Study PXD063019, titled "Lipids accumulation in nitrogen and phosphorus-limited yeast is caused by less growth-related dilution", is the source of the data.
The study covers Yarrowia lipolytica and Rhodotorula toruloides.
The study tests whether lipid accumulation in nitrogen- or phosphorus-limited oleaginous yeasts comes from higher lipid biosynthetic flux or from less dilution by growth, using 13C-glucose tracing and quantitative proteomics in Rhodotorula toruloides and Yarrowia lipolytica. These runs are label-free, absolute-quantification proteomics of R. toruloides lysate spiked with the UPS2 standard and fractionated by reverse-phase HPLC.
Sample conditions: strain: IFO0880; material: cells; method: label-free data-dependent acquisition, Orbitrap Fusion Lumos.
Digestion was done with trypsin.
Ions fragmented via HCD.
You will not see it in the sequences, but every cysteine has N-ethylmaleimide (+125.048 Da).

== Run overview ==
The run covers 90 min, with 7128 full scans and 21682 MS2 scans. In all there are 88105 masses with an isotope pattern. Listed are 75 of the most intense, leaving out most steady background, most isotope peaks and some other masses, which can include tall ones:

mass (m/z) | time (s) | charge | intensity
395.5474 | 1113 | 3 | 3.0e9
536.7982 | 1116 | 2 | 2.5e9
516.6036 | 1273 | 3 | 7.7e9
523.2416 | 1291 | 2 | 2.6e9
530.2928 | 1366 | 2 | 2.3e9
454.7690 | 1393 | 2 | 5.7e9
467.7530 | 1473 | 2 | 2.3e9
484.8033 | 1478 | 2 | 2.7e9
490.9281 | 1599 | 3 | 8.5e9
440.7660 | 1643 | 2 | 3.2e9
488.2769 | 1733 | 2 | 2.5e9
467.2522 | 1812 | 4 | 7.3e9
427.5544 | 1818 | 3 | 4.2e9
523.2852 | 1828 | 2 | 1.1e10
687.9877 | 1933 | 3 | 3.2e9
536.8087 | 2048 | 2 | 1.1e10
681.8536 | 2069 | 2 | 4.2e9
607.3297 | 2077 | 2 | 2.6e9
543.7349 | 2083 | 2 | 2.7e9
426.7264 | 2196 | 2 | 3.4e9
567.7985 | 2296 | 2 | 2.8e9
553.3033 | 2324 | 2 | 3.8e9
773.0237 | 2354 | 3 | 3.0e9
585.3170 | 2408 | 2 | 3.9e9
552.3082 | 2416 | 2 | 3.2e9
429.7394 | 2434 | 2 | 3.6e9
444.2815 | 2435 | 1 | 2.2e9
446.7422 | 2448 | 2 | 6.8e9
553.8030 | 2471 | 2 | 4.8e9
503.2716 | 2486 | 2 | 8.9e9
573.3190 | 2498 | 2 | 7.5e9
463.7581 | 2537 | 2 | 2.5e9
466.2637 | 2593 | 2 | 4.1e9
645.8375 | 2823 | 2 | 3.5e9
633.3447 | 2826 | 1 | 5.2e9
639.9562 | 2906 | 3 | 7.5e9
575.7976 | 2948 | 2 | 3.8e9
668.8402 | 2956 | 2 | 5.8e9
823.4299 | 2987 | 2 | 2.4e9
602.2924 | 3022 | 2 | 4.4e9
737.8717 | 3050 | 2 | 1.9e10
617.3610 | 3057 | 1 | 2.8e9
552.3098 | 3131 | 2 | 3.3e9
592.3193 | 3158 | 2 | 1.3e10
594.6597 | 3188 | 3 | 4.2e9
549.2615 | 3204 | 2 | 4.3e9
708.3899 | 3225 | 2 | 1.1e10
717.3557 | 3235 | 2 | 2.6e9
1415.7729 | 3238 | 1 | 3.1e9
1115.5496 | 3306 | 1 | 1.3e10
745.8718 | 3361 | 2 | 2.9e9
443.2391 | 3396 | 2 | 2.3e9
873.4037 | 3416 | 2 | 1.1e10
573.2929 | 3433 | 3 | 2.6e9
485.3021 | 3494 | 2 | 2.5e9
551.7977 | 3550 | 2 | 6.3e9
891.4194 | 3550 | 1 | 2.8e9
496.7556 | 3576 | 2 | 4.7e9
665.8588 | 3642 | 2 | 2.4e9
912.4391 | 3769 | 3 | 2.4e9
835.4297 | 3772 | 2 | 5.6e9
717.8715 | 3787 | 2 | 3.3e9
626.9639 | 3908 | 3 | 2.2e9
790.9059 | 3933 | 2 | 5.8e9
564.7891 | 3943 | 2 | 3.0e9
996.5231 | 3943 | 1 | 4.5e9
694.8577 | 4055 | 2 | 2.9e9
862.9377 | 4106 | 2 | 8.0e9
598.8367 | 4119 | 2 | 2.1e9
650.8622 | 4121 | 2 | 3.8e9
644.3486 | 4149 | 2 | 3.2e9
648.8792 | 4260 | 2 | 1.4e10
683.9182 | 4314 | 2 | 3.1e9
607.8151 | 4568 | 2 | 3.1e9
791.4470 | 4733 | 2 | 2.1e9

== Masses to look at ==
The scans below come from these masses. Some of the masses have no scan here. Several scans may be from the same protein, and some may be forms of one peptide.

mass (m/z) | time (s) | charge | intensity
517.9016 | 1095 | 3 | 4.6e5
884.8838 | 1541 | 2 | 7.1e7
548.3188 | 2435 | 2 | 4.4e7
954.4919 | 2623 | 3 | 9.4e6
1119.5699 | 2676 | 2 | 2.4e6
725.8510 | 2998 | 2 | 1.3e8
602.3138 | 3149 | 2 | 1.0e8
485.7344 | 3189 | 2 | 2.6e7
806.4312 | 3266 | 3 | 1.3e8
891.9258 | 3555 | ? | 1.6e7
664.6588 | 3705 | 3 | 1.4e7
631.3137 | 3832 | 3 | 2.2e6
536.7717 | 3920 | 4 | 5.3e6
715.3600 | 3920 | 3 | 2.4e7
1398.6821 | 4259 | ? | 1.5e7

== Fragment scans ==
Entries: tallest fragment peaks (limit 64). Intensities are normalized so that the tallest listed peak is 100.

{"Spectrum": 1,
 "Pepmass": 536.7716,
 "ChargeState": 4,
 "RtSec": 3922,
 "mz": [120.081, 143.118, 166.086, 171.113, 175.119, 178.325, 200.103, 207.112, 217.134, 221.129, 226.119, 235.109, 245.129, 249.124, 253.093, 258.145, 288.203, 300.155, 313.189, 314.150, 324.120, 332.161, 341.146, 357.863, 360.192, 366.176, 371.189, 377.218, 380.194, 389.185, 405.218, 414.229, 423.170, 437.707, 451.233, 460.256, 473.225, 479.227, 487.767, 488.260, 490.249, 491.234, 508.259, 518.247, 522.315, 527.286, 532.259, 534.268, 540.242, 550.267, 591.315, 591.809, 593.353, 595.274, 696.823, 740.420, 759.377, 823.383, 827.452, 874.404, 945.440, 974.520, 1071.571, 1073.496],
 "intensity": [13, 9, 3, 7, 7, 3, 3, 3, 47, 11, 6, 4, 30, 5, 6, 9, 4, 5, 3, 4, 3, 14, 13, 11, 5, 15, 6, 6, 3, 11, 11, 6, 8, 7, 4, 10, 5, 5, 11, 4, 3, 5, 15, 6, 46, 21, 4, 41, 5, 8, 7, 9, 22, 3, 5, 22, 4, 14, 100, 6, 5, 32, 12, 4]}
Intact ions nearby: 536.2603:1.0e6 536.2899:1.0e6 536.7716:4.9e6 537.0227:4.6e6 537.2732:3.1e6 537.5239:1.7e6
Peptide: DHLPAPQDAQPFSFAPHLR
Chance of being right: 99%
Peak annotations:
120.08 → imm F
175.12 → y1+
200.10 → int(AQ)
207.11 → int(FS-CO)
217.13 → int(PF-CO)
226.12 → int(PQ)
235.11 → int(FS)
245.13 → int(PF)
253.09 → b2+
288.20 → y2+
314.15 → int(PFS-H2O)
332.16 → int(PFS)
341.15 → int(PQD)
357.86 → y9+++
366.18 → b3+
371.19 → b7-H2O++
380.19 → b7++
414.23 → y7++
437.71 → b8++
473.23 → b9++
479.23 → int(PFSF)
487.77 → y8++
522.32 → y4+
527.29 → y9-H2O++
534.27 → b5+
540.24 → int(PQDAQ)
550.27 → int(PFSFA)
591.32 → y10-H2O++
591.81 → y10-NH3++
593.35 → y5+
740.42 → y6+
759.38 → b7+
827.45 → y7+
874.40 → b8+
945.44 → b9+
974.52 → y8+
1071.57 → y9+
1073.50 → b10+

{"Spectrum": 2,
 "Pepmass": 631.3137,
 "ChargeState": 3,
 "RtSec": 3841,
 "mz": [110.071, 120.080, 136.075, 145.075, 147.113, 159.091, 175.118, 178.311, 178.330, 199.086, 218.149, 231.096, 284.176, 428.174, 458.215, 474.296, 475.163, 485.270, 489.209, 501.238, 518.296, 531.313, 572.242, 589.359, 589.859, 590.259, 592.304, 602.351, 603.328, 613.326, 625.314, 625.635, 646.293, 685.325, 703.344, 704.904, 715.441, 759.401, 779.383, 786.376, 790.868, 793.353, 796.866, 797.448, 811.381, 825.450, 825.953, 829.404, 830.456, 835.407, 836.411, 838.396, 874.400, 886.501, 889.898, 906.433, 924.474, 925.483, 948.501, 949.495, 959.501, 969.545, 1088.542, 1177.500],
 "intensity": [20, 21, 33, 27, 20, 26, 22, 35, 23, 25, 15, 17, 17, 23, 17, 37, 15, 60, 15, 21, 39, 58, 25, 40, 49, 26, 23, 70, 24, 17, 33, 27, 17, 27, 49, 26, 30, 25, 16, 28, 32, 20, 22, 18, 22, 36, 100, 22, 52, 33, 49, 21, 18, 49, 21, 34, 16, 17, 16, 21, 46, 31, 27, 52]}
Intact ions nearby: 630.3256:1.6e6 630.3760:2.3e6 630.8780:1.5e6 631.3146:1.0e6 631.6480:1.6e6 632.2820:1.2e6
Peptide: HTSYTLTEEDLAAELAK
Chance of being right: 99%
Peak annotations:
110.07 → imm H
136.08 → imm Y
147.11 → y1+
218.15 → y2+
458.22 → b8-H2O++
489.21 → b4+
531.31 → y5+
572.24 → b5-H2O+
590.26 → b5+
602.35 → y6+
625.31 → precursor-H2O+++
625.64 → precursor-NH3+++
685.33 → b6-H2O+
703.34 → b6+
715.44 → y7+
786.38 → b7-H2O+
830.46 → y8+
959.50 → y9+
1088.54 → y10+
1177.50 → b10+

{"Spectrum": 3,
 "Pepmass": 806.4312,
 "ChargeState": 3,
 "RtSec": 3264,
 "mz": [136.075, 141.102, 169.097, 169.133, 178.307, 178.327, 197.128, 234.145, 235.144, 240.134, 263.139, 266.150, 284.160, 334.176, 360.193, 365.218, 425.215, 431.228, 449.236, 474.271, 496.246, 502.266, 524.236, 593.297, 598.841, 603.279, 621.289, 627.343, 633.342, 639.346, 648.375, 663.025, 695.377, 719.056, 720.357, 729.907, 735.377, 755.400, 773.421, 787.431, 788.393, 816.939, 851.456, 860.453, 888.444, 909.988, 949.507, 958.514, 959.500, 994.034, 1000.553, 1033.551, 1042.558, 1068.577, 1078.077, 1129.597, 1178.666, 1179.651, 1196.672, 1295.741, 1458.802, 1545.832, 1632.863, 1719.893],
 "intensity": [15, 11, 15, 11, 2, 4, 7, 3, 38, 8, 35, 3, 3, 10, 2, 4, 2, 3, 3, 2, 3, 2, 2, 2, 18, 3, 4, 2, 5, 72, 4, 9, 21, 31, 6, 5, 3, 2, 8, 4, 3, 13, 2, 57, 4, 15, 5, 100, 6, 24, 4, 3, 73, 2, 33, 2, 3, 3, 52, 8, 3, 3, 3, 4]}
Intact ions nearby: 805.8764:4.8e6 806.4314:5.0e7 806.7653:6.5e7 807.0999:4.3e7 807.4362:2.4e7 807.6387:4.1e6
Peptide: YVAPAPVSSSYVPVGRPQISQSK
Chance of being right: 99%
Peak annotations:
136.08 → imm Y
141.10 → int(AP-CO)
169.10 → int(AP)
169.13 → int(PV-CO)
197.13 → int(PV)
234.15 → y2+
235.14 → a2+
240.13 → int(APA)
263.14 → b2+
266.15 → int(PAP)
284.16 → int(PVS)
334.18 → b3+
360.19 → int(YVP)
365.22 → int(PAPV)
431.23 → b4+
449.24 → y4+
474.27 → a5+
502.27 → b5+
598.84 → y11++
621.29 → int(PVSSSY)
648.38 → y12++
695.38 → y20+++
719.06 → y21+++
729.91 → y13++
773.42 → y14++
787.43 → y7+
816.94 → y15++
851.46 → y16-H2O++
860.45 → y16++
909.99 → y17++
949.51 → y18-H2O++
958.51 → y18++
994.03 → y19++
1000.55 → y9+
1033.55 → y20-H2O++
1042.56 → y20++
1078.08 → y21++
1178.67 → y11-H2O+
1179.65 → y11-NH3+
1196.67 → y11+
1295.74 → y12+
1458.80 → y13+
1545.83 → y14+
1632.86 → y15+
1719.89 → y16+

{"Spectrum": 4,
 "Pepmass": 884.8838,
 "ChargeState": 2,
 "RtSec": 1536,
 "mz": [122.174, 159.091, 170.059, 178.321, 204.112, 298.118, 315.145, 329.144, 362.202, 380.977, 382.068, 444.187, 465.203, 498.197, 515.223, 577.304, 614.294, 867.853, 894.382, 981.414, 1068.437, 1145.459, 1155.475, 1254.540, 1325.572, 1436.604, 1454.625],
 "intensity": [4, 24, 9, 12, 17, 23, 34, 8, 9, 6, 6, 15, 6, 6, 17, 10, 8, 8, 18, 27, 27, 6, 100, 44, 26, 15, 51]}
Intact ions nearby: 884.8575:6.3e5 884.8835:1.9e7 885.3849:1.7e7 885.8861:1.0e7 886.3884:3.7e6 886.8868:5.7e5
Peptide: WQEAVSSSSDDSQGASK
Chance of being right: 99%
Peak annotations:
159.09 → imm W
298.12 → b2-NH3+
315.15 → b2+
329.14 → int(QEA)
362.20 → y4+
444.19 → b3+
498.20 → b4-NH3+
515.22 → b4+
577.30 → y6+
614.29 → b5+
894.38 → y9+
981.41 → y10+
1068.44 → y11+
1155.48 → y12+
1254.54 → y13+
1325.57 → y14+
1436.60 → y15-H2O+
1454.63 → y15+

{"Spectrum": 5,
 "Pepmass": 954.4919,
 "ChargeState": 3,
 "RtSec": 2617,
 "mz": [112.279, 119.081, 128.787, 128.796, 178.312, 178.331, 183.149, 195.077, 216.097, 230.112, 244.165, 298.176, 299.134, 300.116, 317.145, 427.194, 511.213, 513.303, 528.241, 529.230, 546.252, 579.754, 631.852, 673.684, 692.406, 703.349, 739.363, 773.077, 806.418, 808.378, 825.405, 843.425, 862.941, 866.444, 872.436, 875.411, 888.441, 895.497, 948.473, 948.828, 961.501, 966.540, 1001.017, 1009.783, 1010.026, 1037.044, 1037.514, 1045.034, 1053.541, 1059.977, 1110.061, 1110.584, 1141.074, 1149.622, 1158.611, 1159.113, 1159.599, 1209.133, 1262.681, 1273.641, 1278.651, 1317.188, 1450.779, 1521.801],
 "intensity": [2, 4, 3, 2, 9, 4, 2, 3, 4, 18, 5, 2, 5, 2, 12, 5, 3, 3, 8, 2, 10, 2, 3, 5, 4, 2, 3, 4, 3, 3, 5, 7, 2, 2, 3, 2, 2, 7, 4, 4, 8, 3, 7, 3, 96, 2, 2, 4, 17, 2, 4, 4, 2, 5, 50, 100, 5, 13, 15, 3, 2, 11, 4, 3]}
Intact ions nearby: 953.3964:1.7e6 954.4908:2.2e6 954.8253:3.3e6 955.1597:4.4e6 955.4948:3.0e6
Peptide: TQSQTPLSPPTTTASTPAQAPREPATPK
Chance of being right: 99%
Peak annotations:
216.10 → int(QS)
230.11 → b2+
244.17 → y2+
298.18 → int(PLS)
299.13 → b3-H2O+
300.12 → b3-NH3+
317.15 → b3+
427.19 → b4-H2O+
513.30 → y5+
528.24 → b5-H2O+
529.23 → b5-NH3+
546.25 → b5+
631.85 → y12++
739.36 → b7-NH3+
825.41 → b8-H2O+
843.43 → b8+
895.50 → y8+
961.50 → y19++
966.54 → y9+
1001.02 → y20-H2O++
1010.03 → y20++
1037.51 → b10+
1045.03 → y21-NH3++
1053.54 → y21++
1158.61 → y23++
1159.11 → y23++ iso1
1209.13 → y24++
1262.68 → y12+
1521.80 → y15+

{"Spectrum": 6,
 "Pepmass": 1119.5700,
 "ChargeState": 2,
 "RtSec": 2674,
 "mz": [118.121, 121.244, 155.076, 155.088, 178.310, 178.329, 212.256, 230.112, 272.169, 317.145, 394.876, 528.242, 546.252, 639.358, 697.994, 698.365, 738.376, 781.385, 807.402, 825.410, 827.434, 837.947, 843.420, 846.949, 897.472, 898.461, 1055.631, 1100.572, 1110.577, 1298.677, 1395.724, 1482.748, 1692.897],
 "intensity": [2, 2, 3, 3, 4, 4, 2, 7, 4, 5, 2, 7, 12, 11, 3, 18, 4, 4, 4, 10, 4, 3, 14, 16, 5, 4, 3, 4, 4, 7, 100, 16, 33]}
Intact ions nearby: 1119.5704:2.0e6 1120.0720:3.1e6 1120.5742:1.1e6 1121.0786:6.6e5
Compared with scan 5, the neutral mass is about 623.33 Da lighter. The peaks in common include that scan's b2+, b3+, b5+ and b8+. Shifted by that mass, divided by the ion's charge: that scan's y8+ to 272.17 (y2+ here), y12+ to 639.36 (y6+ here), y15+ to 898.46 (y9+ here), y20++ to 698.37 (y14++ here), y23++ to 846.95 (y17++ here).
Peptide: TQSQTPLSPPTTTASTPAQAPR
Chance of being right: 99%
Peak annotations:
230.11 → b2+
272.17 → y2+
317.15 → b3+
528.24 → b5-H2O+
546.25 → b5+
639.36 → y6+
698.37 → y14++
738.38 → b7-H2O+
825.41 → b8-H2O+
827.43 → y8+
837.95 → y17-H2O++
843.42 → b8+
846.95 → y17++
897.47 → y18++
898.46 → y9+
1100.57 → y11+
1110.58 → precursor-H2O++
1298.68 → y13+
1395.72 → y14+
1482.75 → y15+
1692.90 → y17+

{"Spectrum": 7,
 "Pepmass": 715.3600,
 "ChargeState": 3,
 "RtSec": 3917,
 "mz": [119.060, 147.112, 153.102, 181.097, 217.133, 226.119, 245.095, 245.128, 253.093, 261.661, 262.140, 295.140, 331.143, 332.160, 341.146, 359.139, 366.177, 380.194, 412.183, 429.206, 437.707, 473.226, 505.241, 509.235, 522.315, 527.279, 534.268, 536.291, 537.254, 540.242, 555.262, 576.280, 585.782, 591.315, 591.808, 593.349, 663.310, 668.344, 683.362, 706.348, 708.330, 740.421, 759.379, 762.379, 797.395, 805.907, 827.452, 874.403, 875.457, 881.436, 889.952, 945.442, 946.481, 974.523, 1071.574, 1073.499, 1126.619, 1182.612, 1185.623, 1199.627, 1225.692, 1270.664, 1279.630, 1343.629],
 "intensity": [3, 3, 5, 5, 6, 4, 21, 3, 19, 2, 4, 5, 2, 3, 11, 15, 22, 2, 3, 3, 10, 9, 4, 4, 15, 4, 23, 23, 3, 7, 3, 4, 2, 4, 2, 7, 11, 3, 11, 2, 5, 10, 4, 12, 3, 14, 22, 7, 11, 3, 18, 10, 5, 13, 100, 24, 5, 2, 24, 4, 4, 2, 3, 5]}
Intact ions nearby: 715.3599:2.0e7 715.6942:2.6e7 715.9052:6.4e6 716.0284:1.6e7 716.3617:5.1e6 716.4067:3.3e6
The same neutral mass as scan 1, at another charge and at about the same time. Recurring here: scan 1's b9++, b10+, y4+, y5+, y6+, y7+, y8+ and y9+.
Peptide: DHLPAPQDAQPFSFAPHLR
Chance of being right: 99%
Peak annotations:
217.13 → int(PF-CO)
226.12 → int(PQ)
245.13 → int(PF)
253.09 → b2+
261.66 → y4++
332.16 → int(PFS)
341.15 → int(PQD)
366.18 → b3+
380.19 → b7++
412.18 → int(APQD)
437.71 → b8++
473.23 → b9++
509.24 → int(PAPQD)
522.32 → y4+
534.27 → b5+
536.29 → y9++
537.25 → b10++
540.24 → int(PQDAQ)
585.78 → b11++
591.32 → y10-H2O++
591.81 → y10-NH3++
593.35 → y5+
740.42 → y6+
759.38 → b7+
797.40 → y14-NH3++
805.91 → y14++
827.45 → y7+
874.40 → b8+
881.44 → y16-NH3++
889.95 → y16++
945.44 → b9+
974.52 → y8+
1071.57 → y9+
1073.50 → b10+
1182.61 → y10-NH3+
1199.63 → y10+
1270.66 → y11+

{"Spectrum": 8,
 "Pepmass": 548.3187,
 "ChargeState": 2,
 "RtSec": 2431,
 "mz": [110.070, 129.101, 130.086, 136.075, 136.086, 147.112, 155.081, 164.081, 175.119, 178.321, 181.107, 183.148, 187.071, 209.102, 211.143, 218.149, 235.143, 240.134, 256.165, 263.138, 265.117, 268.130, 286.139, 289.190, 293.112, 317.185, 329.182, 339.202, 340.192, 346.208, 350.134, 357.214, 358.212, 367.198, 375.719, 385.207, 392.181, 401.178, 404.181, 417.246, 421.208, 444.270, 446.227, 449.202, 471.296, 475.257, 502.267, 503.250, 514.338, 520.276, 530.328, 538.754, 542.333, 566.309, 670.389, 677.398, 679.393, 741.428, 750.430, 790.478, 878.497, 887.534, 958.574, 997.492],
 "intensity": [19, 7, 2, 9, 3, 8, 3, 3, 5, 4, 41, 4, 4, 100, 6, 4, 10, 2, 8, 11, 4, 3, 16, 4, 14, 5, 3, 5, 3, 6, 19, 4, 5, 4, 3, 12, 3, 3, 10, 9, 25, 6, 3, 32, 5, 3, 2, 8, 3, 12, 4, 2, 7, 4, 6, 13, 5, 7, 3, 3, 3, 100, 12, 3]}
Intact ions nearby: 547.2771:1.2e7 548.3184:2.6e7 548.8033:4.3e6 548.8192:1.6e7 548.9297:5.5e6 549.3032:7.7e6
Peptide: HAPIFLAQAK
Chance of being right: 99%
Peak annotations:
110.07 → imm H
129.10 → y1-H2O+
130.09 → y1-NH3+
147.11 → y1+
181.11 → a2+
183.15 → int(PI-CO)
209.10 → b2+
211.14 → int(PI)
218.15 → y2+
329.18 → y3-NH3+
339.20 → y6++
346.21 → y3+
358.21 → int(PIF)
375.72 → b7++
417.25 → y4+
444.27 → y8++
471.30 → int(PIFL)
530.33 → y5+
542.33 → int(PIFLA)
566.31 → b5+
670.39 → int(PIFLAQ)
677.40 → y6+
679.39 → b6+
750.43 → b7+
790.48 → y7+
878.50 → b8+
887.53 → y8+
958.57 → y9+

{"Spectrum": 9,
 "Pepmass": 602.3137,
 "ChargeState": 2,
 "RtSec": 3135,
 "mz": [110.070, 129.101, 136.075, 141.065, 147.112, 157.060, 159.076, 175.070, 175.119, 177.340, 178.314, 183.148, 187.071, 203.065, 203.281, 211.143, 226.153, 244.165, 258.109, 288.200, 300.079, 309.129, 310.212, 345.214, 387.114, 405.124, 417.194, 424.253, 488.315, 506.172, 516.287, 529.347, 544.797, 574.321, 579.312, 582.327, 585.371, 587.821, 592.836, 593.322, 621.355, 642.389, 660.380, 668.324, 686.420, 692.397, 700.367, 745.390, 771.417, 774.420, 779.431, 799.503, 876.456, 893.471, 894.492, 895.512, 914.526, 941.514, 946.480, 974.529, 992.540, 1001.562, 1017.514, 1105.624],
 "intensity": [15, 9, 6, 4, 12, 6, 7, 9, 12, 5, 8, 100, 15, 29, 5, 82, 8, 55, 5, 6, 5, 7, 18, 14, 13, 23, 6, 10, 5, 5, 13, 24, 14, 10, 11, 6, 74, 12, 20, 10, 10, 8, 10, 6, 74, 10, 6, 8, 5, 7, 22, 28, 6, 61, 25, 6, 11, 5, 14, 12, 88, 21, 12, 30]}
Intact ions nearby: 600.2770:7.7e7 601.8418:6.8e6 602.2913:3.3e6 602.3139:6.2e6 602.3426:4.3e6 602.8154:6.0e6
Peptide: SDSDITPSLIR
Chance of being right: 99%
Peak annotations:
175.07 → a2+
175.12 → y1+
203.07 → b2+
288.20 → y2+
387.11 → b4-H2O+
405.12 → b4+
417.19 → int(SDIT)
488.32 → y4+
585.37 → y5+
686.42 → y6+
799.50 → y7+
914.53 → y8+
1001.56 → y9+

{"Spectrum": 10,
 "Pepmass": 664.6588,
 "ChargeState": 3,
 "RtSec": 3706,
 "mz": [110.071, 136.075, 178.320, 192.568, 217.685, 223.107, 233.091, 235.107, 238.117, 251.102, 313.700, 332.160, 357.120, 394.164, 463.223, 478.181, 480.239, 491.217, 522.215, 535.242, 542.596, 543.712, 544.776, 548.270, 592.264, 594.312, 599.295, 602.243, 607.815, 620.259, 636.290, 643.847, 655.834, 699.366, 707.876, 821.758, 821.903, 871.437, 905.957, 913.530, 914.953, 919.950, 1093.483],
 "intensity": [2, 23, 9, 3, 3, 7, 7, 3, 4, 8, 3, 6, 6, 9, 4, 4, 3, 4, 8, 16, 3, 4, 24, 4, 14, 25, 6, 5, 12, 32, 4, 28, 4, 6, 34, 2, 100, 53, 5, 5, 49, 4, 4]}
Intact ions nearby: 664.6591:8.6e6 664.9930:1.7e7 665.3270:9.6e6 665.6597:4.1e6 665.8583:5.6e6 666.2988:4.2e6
Peptide: YSVCQVVGVEPDRPYR
Chance of being right: 90%
Peak annotations:
136.08 → imm Y
223.11 → a2+
233.09 → b2-H2O+
251.10 → b2+
332.16 → b3-H2O+
357.12 → int(CQ)
544.78 → y9++
548.27 → y13+++
594.31 → y10++
643.85 → y11++
699.37 → y12-NH3++
707.88 → y12++
821.90 → y13++
871.44 → y14++
914.95 → y15++

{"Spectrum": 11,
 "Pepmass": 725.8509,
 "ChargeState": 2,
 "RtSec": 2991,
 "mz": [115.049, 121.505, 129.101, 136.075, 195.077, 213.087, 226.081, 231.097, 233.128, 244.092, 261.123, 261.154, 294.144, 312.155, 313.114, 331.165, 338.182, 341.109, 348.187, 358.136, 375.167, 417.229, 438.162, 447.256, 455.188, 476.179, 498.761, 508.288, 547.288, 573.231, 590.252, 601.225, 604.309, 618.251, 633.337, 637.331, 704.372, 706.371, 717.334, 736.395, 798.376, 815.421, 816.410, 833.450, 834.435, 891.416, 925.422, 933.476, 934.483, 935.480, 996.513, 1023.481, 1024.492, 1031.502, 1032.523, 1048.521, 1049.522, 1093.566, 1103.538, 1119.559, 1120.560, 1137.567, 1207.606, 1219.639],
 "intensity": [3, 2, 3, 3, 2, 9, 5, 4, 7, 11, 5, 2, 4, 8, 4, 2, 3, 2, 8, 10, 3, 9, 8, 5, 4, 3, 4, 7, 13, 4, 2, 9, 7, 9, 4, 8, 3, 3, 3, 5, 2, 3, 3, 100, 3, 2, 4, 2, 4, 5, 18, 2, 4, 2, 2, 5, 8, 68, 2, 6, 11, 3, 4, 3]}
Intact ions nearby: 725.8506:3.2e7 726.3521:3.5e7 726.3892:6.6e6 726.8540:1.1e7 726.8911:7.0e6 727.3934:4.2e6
Peptide: GGENPYPVEGIYR
Chance of being right: 99%
Peak annotations:
115.05 → b2+
136.08 → imm Y
226.08 → b3-H2O+
233.13 → int(PY-CO)
244.09 → b3+
261.12 → int(PY)
338.18 → y2+
341.11 → b4-NH3+
358.14 → b4+
375.17 → int(NPY)
417.23 → y7++
438.16 → b5-NH3+
455.19 → b5+
498.76 → y8++
508.29 → y4+
547.29 → y9++
601.23 → b6-NH3+
604.31 → y10++
618.25 → b6+
637.33 → y5+
717.33 → precursor-NH3++
736.40 → y6+
833.45 → y7+
996.51 → y8+
1093.57 → y9+
1207.61 → y10+

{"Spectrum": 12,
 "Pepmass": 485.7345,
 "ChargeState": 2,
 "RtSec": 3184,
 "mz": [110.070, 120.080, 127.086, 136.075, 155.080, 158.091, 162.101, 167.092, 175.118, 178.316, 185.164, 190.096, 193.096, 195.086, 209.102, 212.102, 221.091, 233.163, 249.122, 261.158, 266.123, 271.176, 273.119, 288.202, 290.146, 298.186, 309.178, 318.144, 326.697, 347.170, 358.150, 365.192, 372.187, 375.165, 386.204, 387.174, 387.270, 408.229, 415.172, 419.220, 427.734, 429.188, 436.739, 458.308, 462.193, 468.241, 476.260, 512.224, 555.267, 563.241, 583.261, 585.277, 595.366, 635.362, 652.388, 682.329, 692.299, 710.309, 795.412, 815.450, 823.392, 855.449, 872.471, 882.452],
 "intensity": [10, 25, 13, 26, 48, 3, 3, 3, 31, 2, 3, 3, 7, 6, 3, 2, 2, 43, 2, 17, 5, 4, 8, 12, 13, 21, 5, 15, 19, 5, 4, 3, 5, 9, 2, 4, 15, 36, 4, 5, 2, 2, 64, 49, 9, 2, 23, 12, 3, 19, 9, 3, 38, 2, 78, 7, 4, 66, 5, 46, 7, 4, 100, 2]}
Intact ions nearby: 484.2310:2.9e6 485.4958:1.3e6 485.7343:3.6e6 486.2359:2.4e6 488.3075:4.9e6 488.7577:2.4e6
Peptide: FLFTGDDR
Chance of being right: 99%
Peak annotations:
120.08 → imm F
158.09 → y1-NH3+
175.12 → y1+
233.16 → a2+
261.16 → b2+
273.12 → y2-NH3+
290.15 → y2+
408.23 → b3+
462.19 → y4+
563.24 → y5+
692.30 → y6-H2O+
710.31 → y6+
823.39 → y7+

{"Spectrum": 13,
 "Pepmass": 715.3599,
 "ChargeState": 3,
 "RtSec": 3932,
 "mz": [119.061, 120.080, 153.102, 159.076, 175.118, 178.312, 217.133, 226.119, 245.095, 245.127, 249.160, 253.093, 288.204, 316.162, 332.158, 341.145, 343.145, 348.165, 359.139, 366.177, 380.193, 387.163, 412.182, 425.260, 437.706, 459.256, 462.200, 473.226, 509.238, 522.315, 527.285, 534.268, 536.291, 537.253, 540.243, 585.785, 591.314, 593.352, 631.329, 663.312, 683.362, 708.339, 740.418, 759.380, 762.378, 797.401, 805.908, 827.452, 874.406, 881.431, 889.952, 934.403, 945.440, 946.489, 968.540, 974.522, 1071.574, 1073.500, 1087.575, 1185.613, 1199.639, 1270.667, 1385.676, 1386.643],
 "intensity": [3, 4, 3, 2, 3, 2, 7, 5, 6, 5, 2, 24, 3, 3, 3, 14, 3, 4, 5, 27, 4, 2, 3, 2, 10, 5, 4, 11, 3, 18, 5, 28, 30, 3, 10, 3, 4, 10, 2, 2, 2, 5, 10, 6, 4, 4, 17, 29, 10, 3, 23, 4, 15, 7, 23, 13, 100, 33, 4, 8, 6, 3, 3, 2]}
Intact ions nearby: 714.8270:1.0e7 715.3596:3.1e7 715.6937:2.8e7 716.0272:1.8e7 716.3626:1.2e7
The same precursor as scan 7 and at about the same time. Shared peaks include scan 7's y7+, y8+, y9+, y9++, y10+, y11+, y14++ and y16++.
Peptide: DHLPAPQDAQPFSFAPHLR
Chance of being right: 99%
Peak annotations:
120.08 → imm F
175.12 → y1+
217.13 → int(PF-CO)
226.12 → int(PQ)
245.13 → int(PF)
253.09 → b2+
288.20 → y2+
316.16 → b6++
332.16 → int(PFS)
341.15 → int(PQD)
348.17 → b3-H2O+
366.18 → b3+
380.19 → b7++
412.18 → int(APQD)
425.26 → y3+
437.71 → b8++
473.23 → b9++
509.24 → int(PAPQD)
522.32 → y4+
527.29 → y9-H2O++
534.27 → b5+
536.29 → y9++
537.25 → b10++
540.24 → int(PQDAQ)
585.79 → b11++
591.31 → y10-H2O++
593.35 → y5+
631.33 → y17+++
740.42 → y6+
759.38 → b7+
797.40 → y14-NH3++
805.91 → y14++
827.45 → y7+
874.41 → b8+
881.43 → y16-NH3++
889.95 → y16++
945.44 → b9+
946.49 → y17++
974.52 → y8+
1071.57 → y9+
1073.50 → b10+
1199.64 → y10+
1270.67 → y11+
1386.64 → b13-H2O+

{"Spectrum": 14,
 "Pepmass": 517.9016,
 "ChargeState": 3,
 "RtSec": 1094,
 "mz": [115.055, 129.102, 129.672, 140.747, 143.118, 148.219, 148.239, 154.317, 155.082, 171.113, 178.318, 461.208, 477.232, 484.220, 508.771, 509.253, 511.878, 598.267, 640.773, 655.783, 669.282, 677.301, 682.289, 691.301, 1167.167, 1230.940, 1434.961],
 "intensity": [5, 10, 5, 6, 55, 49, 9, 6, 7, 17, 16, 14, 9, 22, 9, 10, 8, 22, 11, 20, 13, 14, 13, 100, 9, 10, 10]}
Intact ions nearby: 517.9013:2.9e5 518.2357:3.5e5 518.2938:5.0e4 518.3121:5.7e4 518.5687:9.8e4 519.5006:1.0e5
Peptide: unassigned

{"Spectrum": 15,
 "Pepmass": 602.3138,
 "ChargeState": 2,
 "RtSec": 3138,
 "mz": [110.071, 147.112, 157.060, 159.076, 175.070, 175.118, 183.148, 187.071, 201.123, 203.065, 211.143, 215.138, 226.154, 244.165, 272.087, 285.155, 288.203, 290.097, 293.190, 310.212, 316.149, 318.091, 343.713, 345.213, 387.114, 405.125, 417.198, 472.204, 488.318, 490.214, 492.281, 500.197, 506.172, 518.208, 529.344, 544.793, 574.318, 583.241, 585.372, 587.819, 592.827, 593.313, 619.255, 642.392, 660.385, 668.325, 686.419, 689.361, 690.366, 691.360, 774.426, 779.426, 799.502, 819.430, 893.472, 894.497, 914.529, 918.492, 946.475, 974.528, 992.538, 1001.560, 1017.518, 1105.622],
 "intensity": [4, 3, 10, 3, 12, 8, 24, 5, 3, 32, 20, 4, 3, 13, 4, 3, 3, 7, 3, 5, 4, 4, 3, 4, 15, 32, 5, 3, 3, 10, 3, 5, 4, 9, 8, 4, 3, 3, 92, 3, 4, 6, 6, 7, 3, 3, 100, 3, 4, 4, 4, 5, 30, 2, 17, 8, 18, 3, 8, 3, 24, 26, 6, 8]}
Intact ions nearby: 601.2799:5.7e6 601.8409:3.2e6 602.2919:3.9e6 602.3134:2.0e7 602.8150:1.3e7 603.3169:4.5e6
The same precursor as scan 9 and at about the same time. Recurring here: scan 9's y1+, y2+, y4+, y5+, y6+, y7+, y8+ and y9+.
Peptide: SDSDITPSLIR
Chance of being right: 99%
Peak annotations:
175.07 → a2+
175.12 → y1+
201.12 → int(SL)
203.07 → b2+
215.14 → int(IT)
272.09 → b3-H2O+
288.20 → y2+
290.10 → b3+
293.19 → y5++
316.15 → int(SDI)
318.09 → int(DSD)
343.71 → y6++
387.11 → b4-H2O+
405.13 → b4+
417.20 → int(SDIT)
488.32 → y4+
490.21 → a5+
492.28 → y9-H2O++
500.20 → b5-H2O+
518.21 → b5+
585.37 → y5+
593.31 → precursor-H2O++
619.26 → b6+
686.42 → y6+
799.50 → y7+
914.53 → y8+
1001.56 → y9+

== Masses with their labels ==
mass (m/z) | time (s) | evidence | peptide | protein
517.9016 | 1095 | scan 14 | no label | -
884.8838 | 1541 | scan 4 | WQEAVSSSSDDSQGASK | FGENESH: predicted gene_2.196 protein (A0A0K3CDA8)
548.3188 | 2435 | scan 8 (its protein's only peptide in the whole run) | HAPIFLAQAK | 4-amino-5-hydroxymethyl-2-methylpyrimidine phosphate synthase (A0A0K3CR45) (rests on one peptide)
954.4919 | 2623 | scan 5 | TQSQTPLSPPTTTASTPAQAPREPATPK | Ubiquitin carboxyl-terminal hydrolase (A0A0K3CD58)
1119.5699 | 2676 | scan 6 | TQSQTPLSPPTTTASTPAQAPR | Ubiquitin carboxyl-terminal hydrolase (A0A0K3CD58)
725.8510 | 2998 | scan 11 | GGENPYPVEGIYR | Pol II transcription elongation factor (A0A0K3C9I1)
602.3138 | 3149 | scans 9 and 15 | SDSDITPSLIR | FGENESH: predicted gene_2.196 protein (A0A0K3CDA8)
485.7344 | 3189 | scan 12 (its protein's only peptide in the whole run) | FLFTGDDR | BY PROTMAP: gi|472588412|gb|EMS25884.1| guanine deaminase [Rhodosporidium toruloides NP11] gi|647396203|emb|CDR38227.1| RHTO0S03e06282g1_1 [Rhodosporidium toruloides] (A0A0K3C7E3) (rests on one peptide)
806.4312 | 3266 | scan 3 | YVAPAPVSSSYVPVGRPQISQSK | FGENESH: predicted gene_2.196 protein (A0A0K3CDA8)
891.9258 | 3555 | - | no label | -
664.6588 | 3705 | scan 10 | YSVCQVVGVEPDRPYR | Pol II transcription elongation factor (A0A0K3C9I1)
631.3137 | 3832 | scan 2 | HTSYTLTEEDLAAELAK | Pol II transcription elongation factor (A0A0K3C9I1)
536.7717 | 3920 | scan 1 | DHLPAPQDAQPFSFAPHLR | Ubiquitin carboxyl-terminal hydrolase (A0A0K3CD58)
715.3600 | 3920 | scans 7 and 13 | DHLPAPQDAQPFSFAPHLR | Ubiquitin carboxyl-terminal hydrolase (A0A0K3CD58)
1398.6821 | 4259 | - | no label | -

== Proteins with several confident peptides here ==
- Scans 1, 5, 6, 7 and 13: 3 peptides of Ubiquitin carboxyl-terminal hydrolase (FGENESH: predicted gene_4.117, A0A0K3CD58). These scans cover residues 320-338 and 389-416 of its 974 residues.
- Scans 2, 10 and 11: 3 peptides of Pol II transcription elongation factor (FGENESH: predicted gene_2.220, A0A0K3C9I1). These scans cover residues 104-116, 322-337 and 403-419 of its 587 residues.
- Scans 3, 4, 9 and 15: 3 peptides of FGENESH: predicted gene_2.196 protein (FGENESH: predicted gene_2.196, A0A0K3CDA8). These scans cover residues 153-163, 184-206 and 320-336 of its 1656 residues.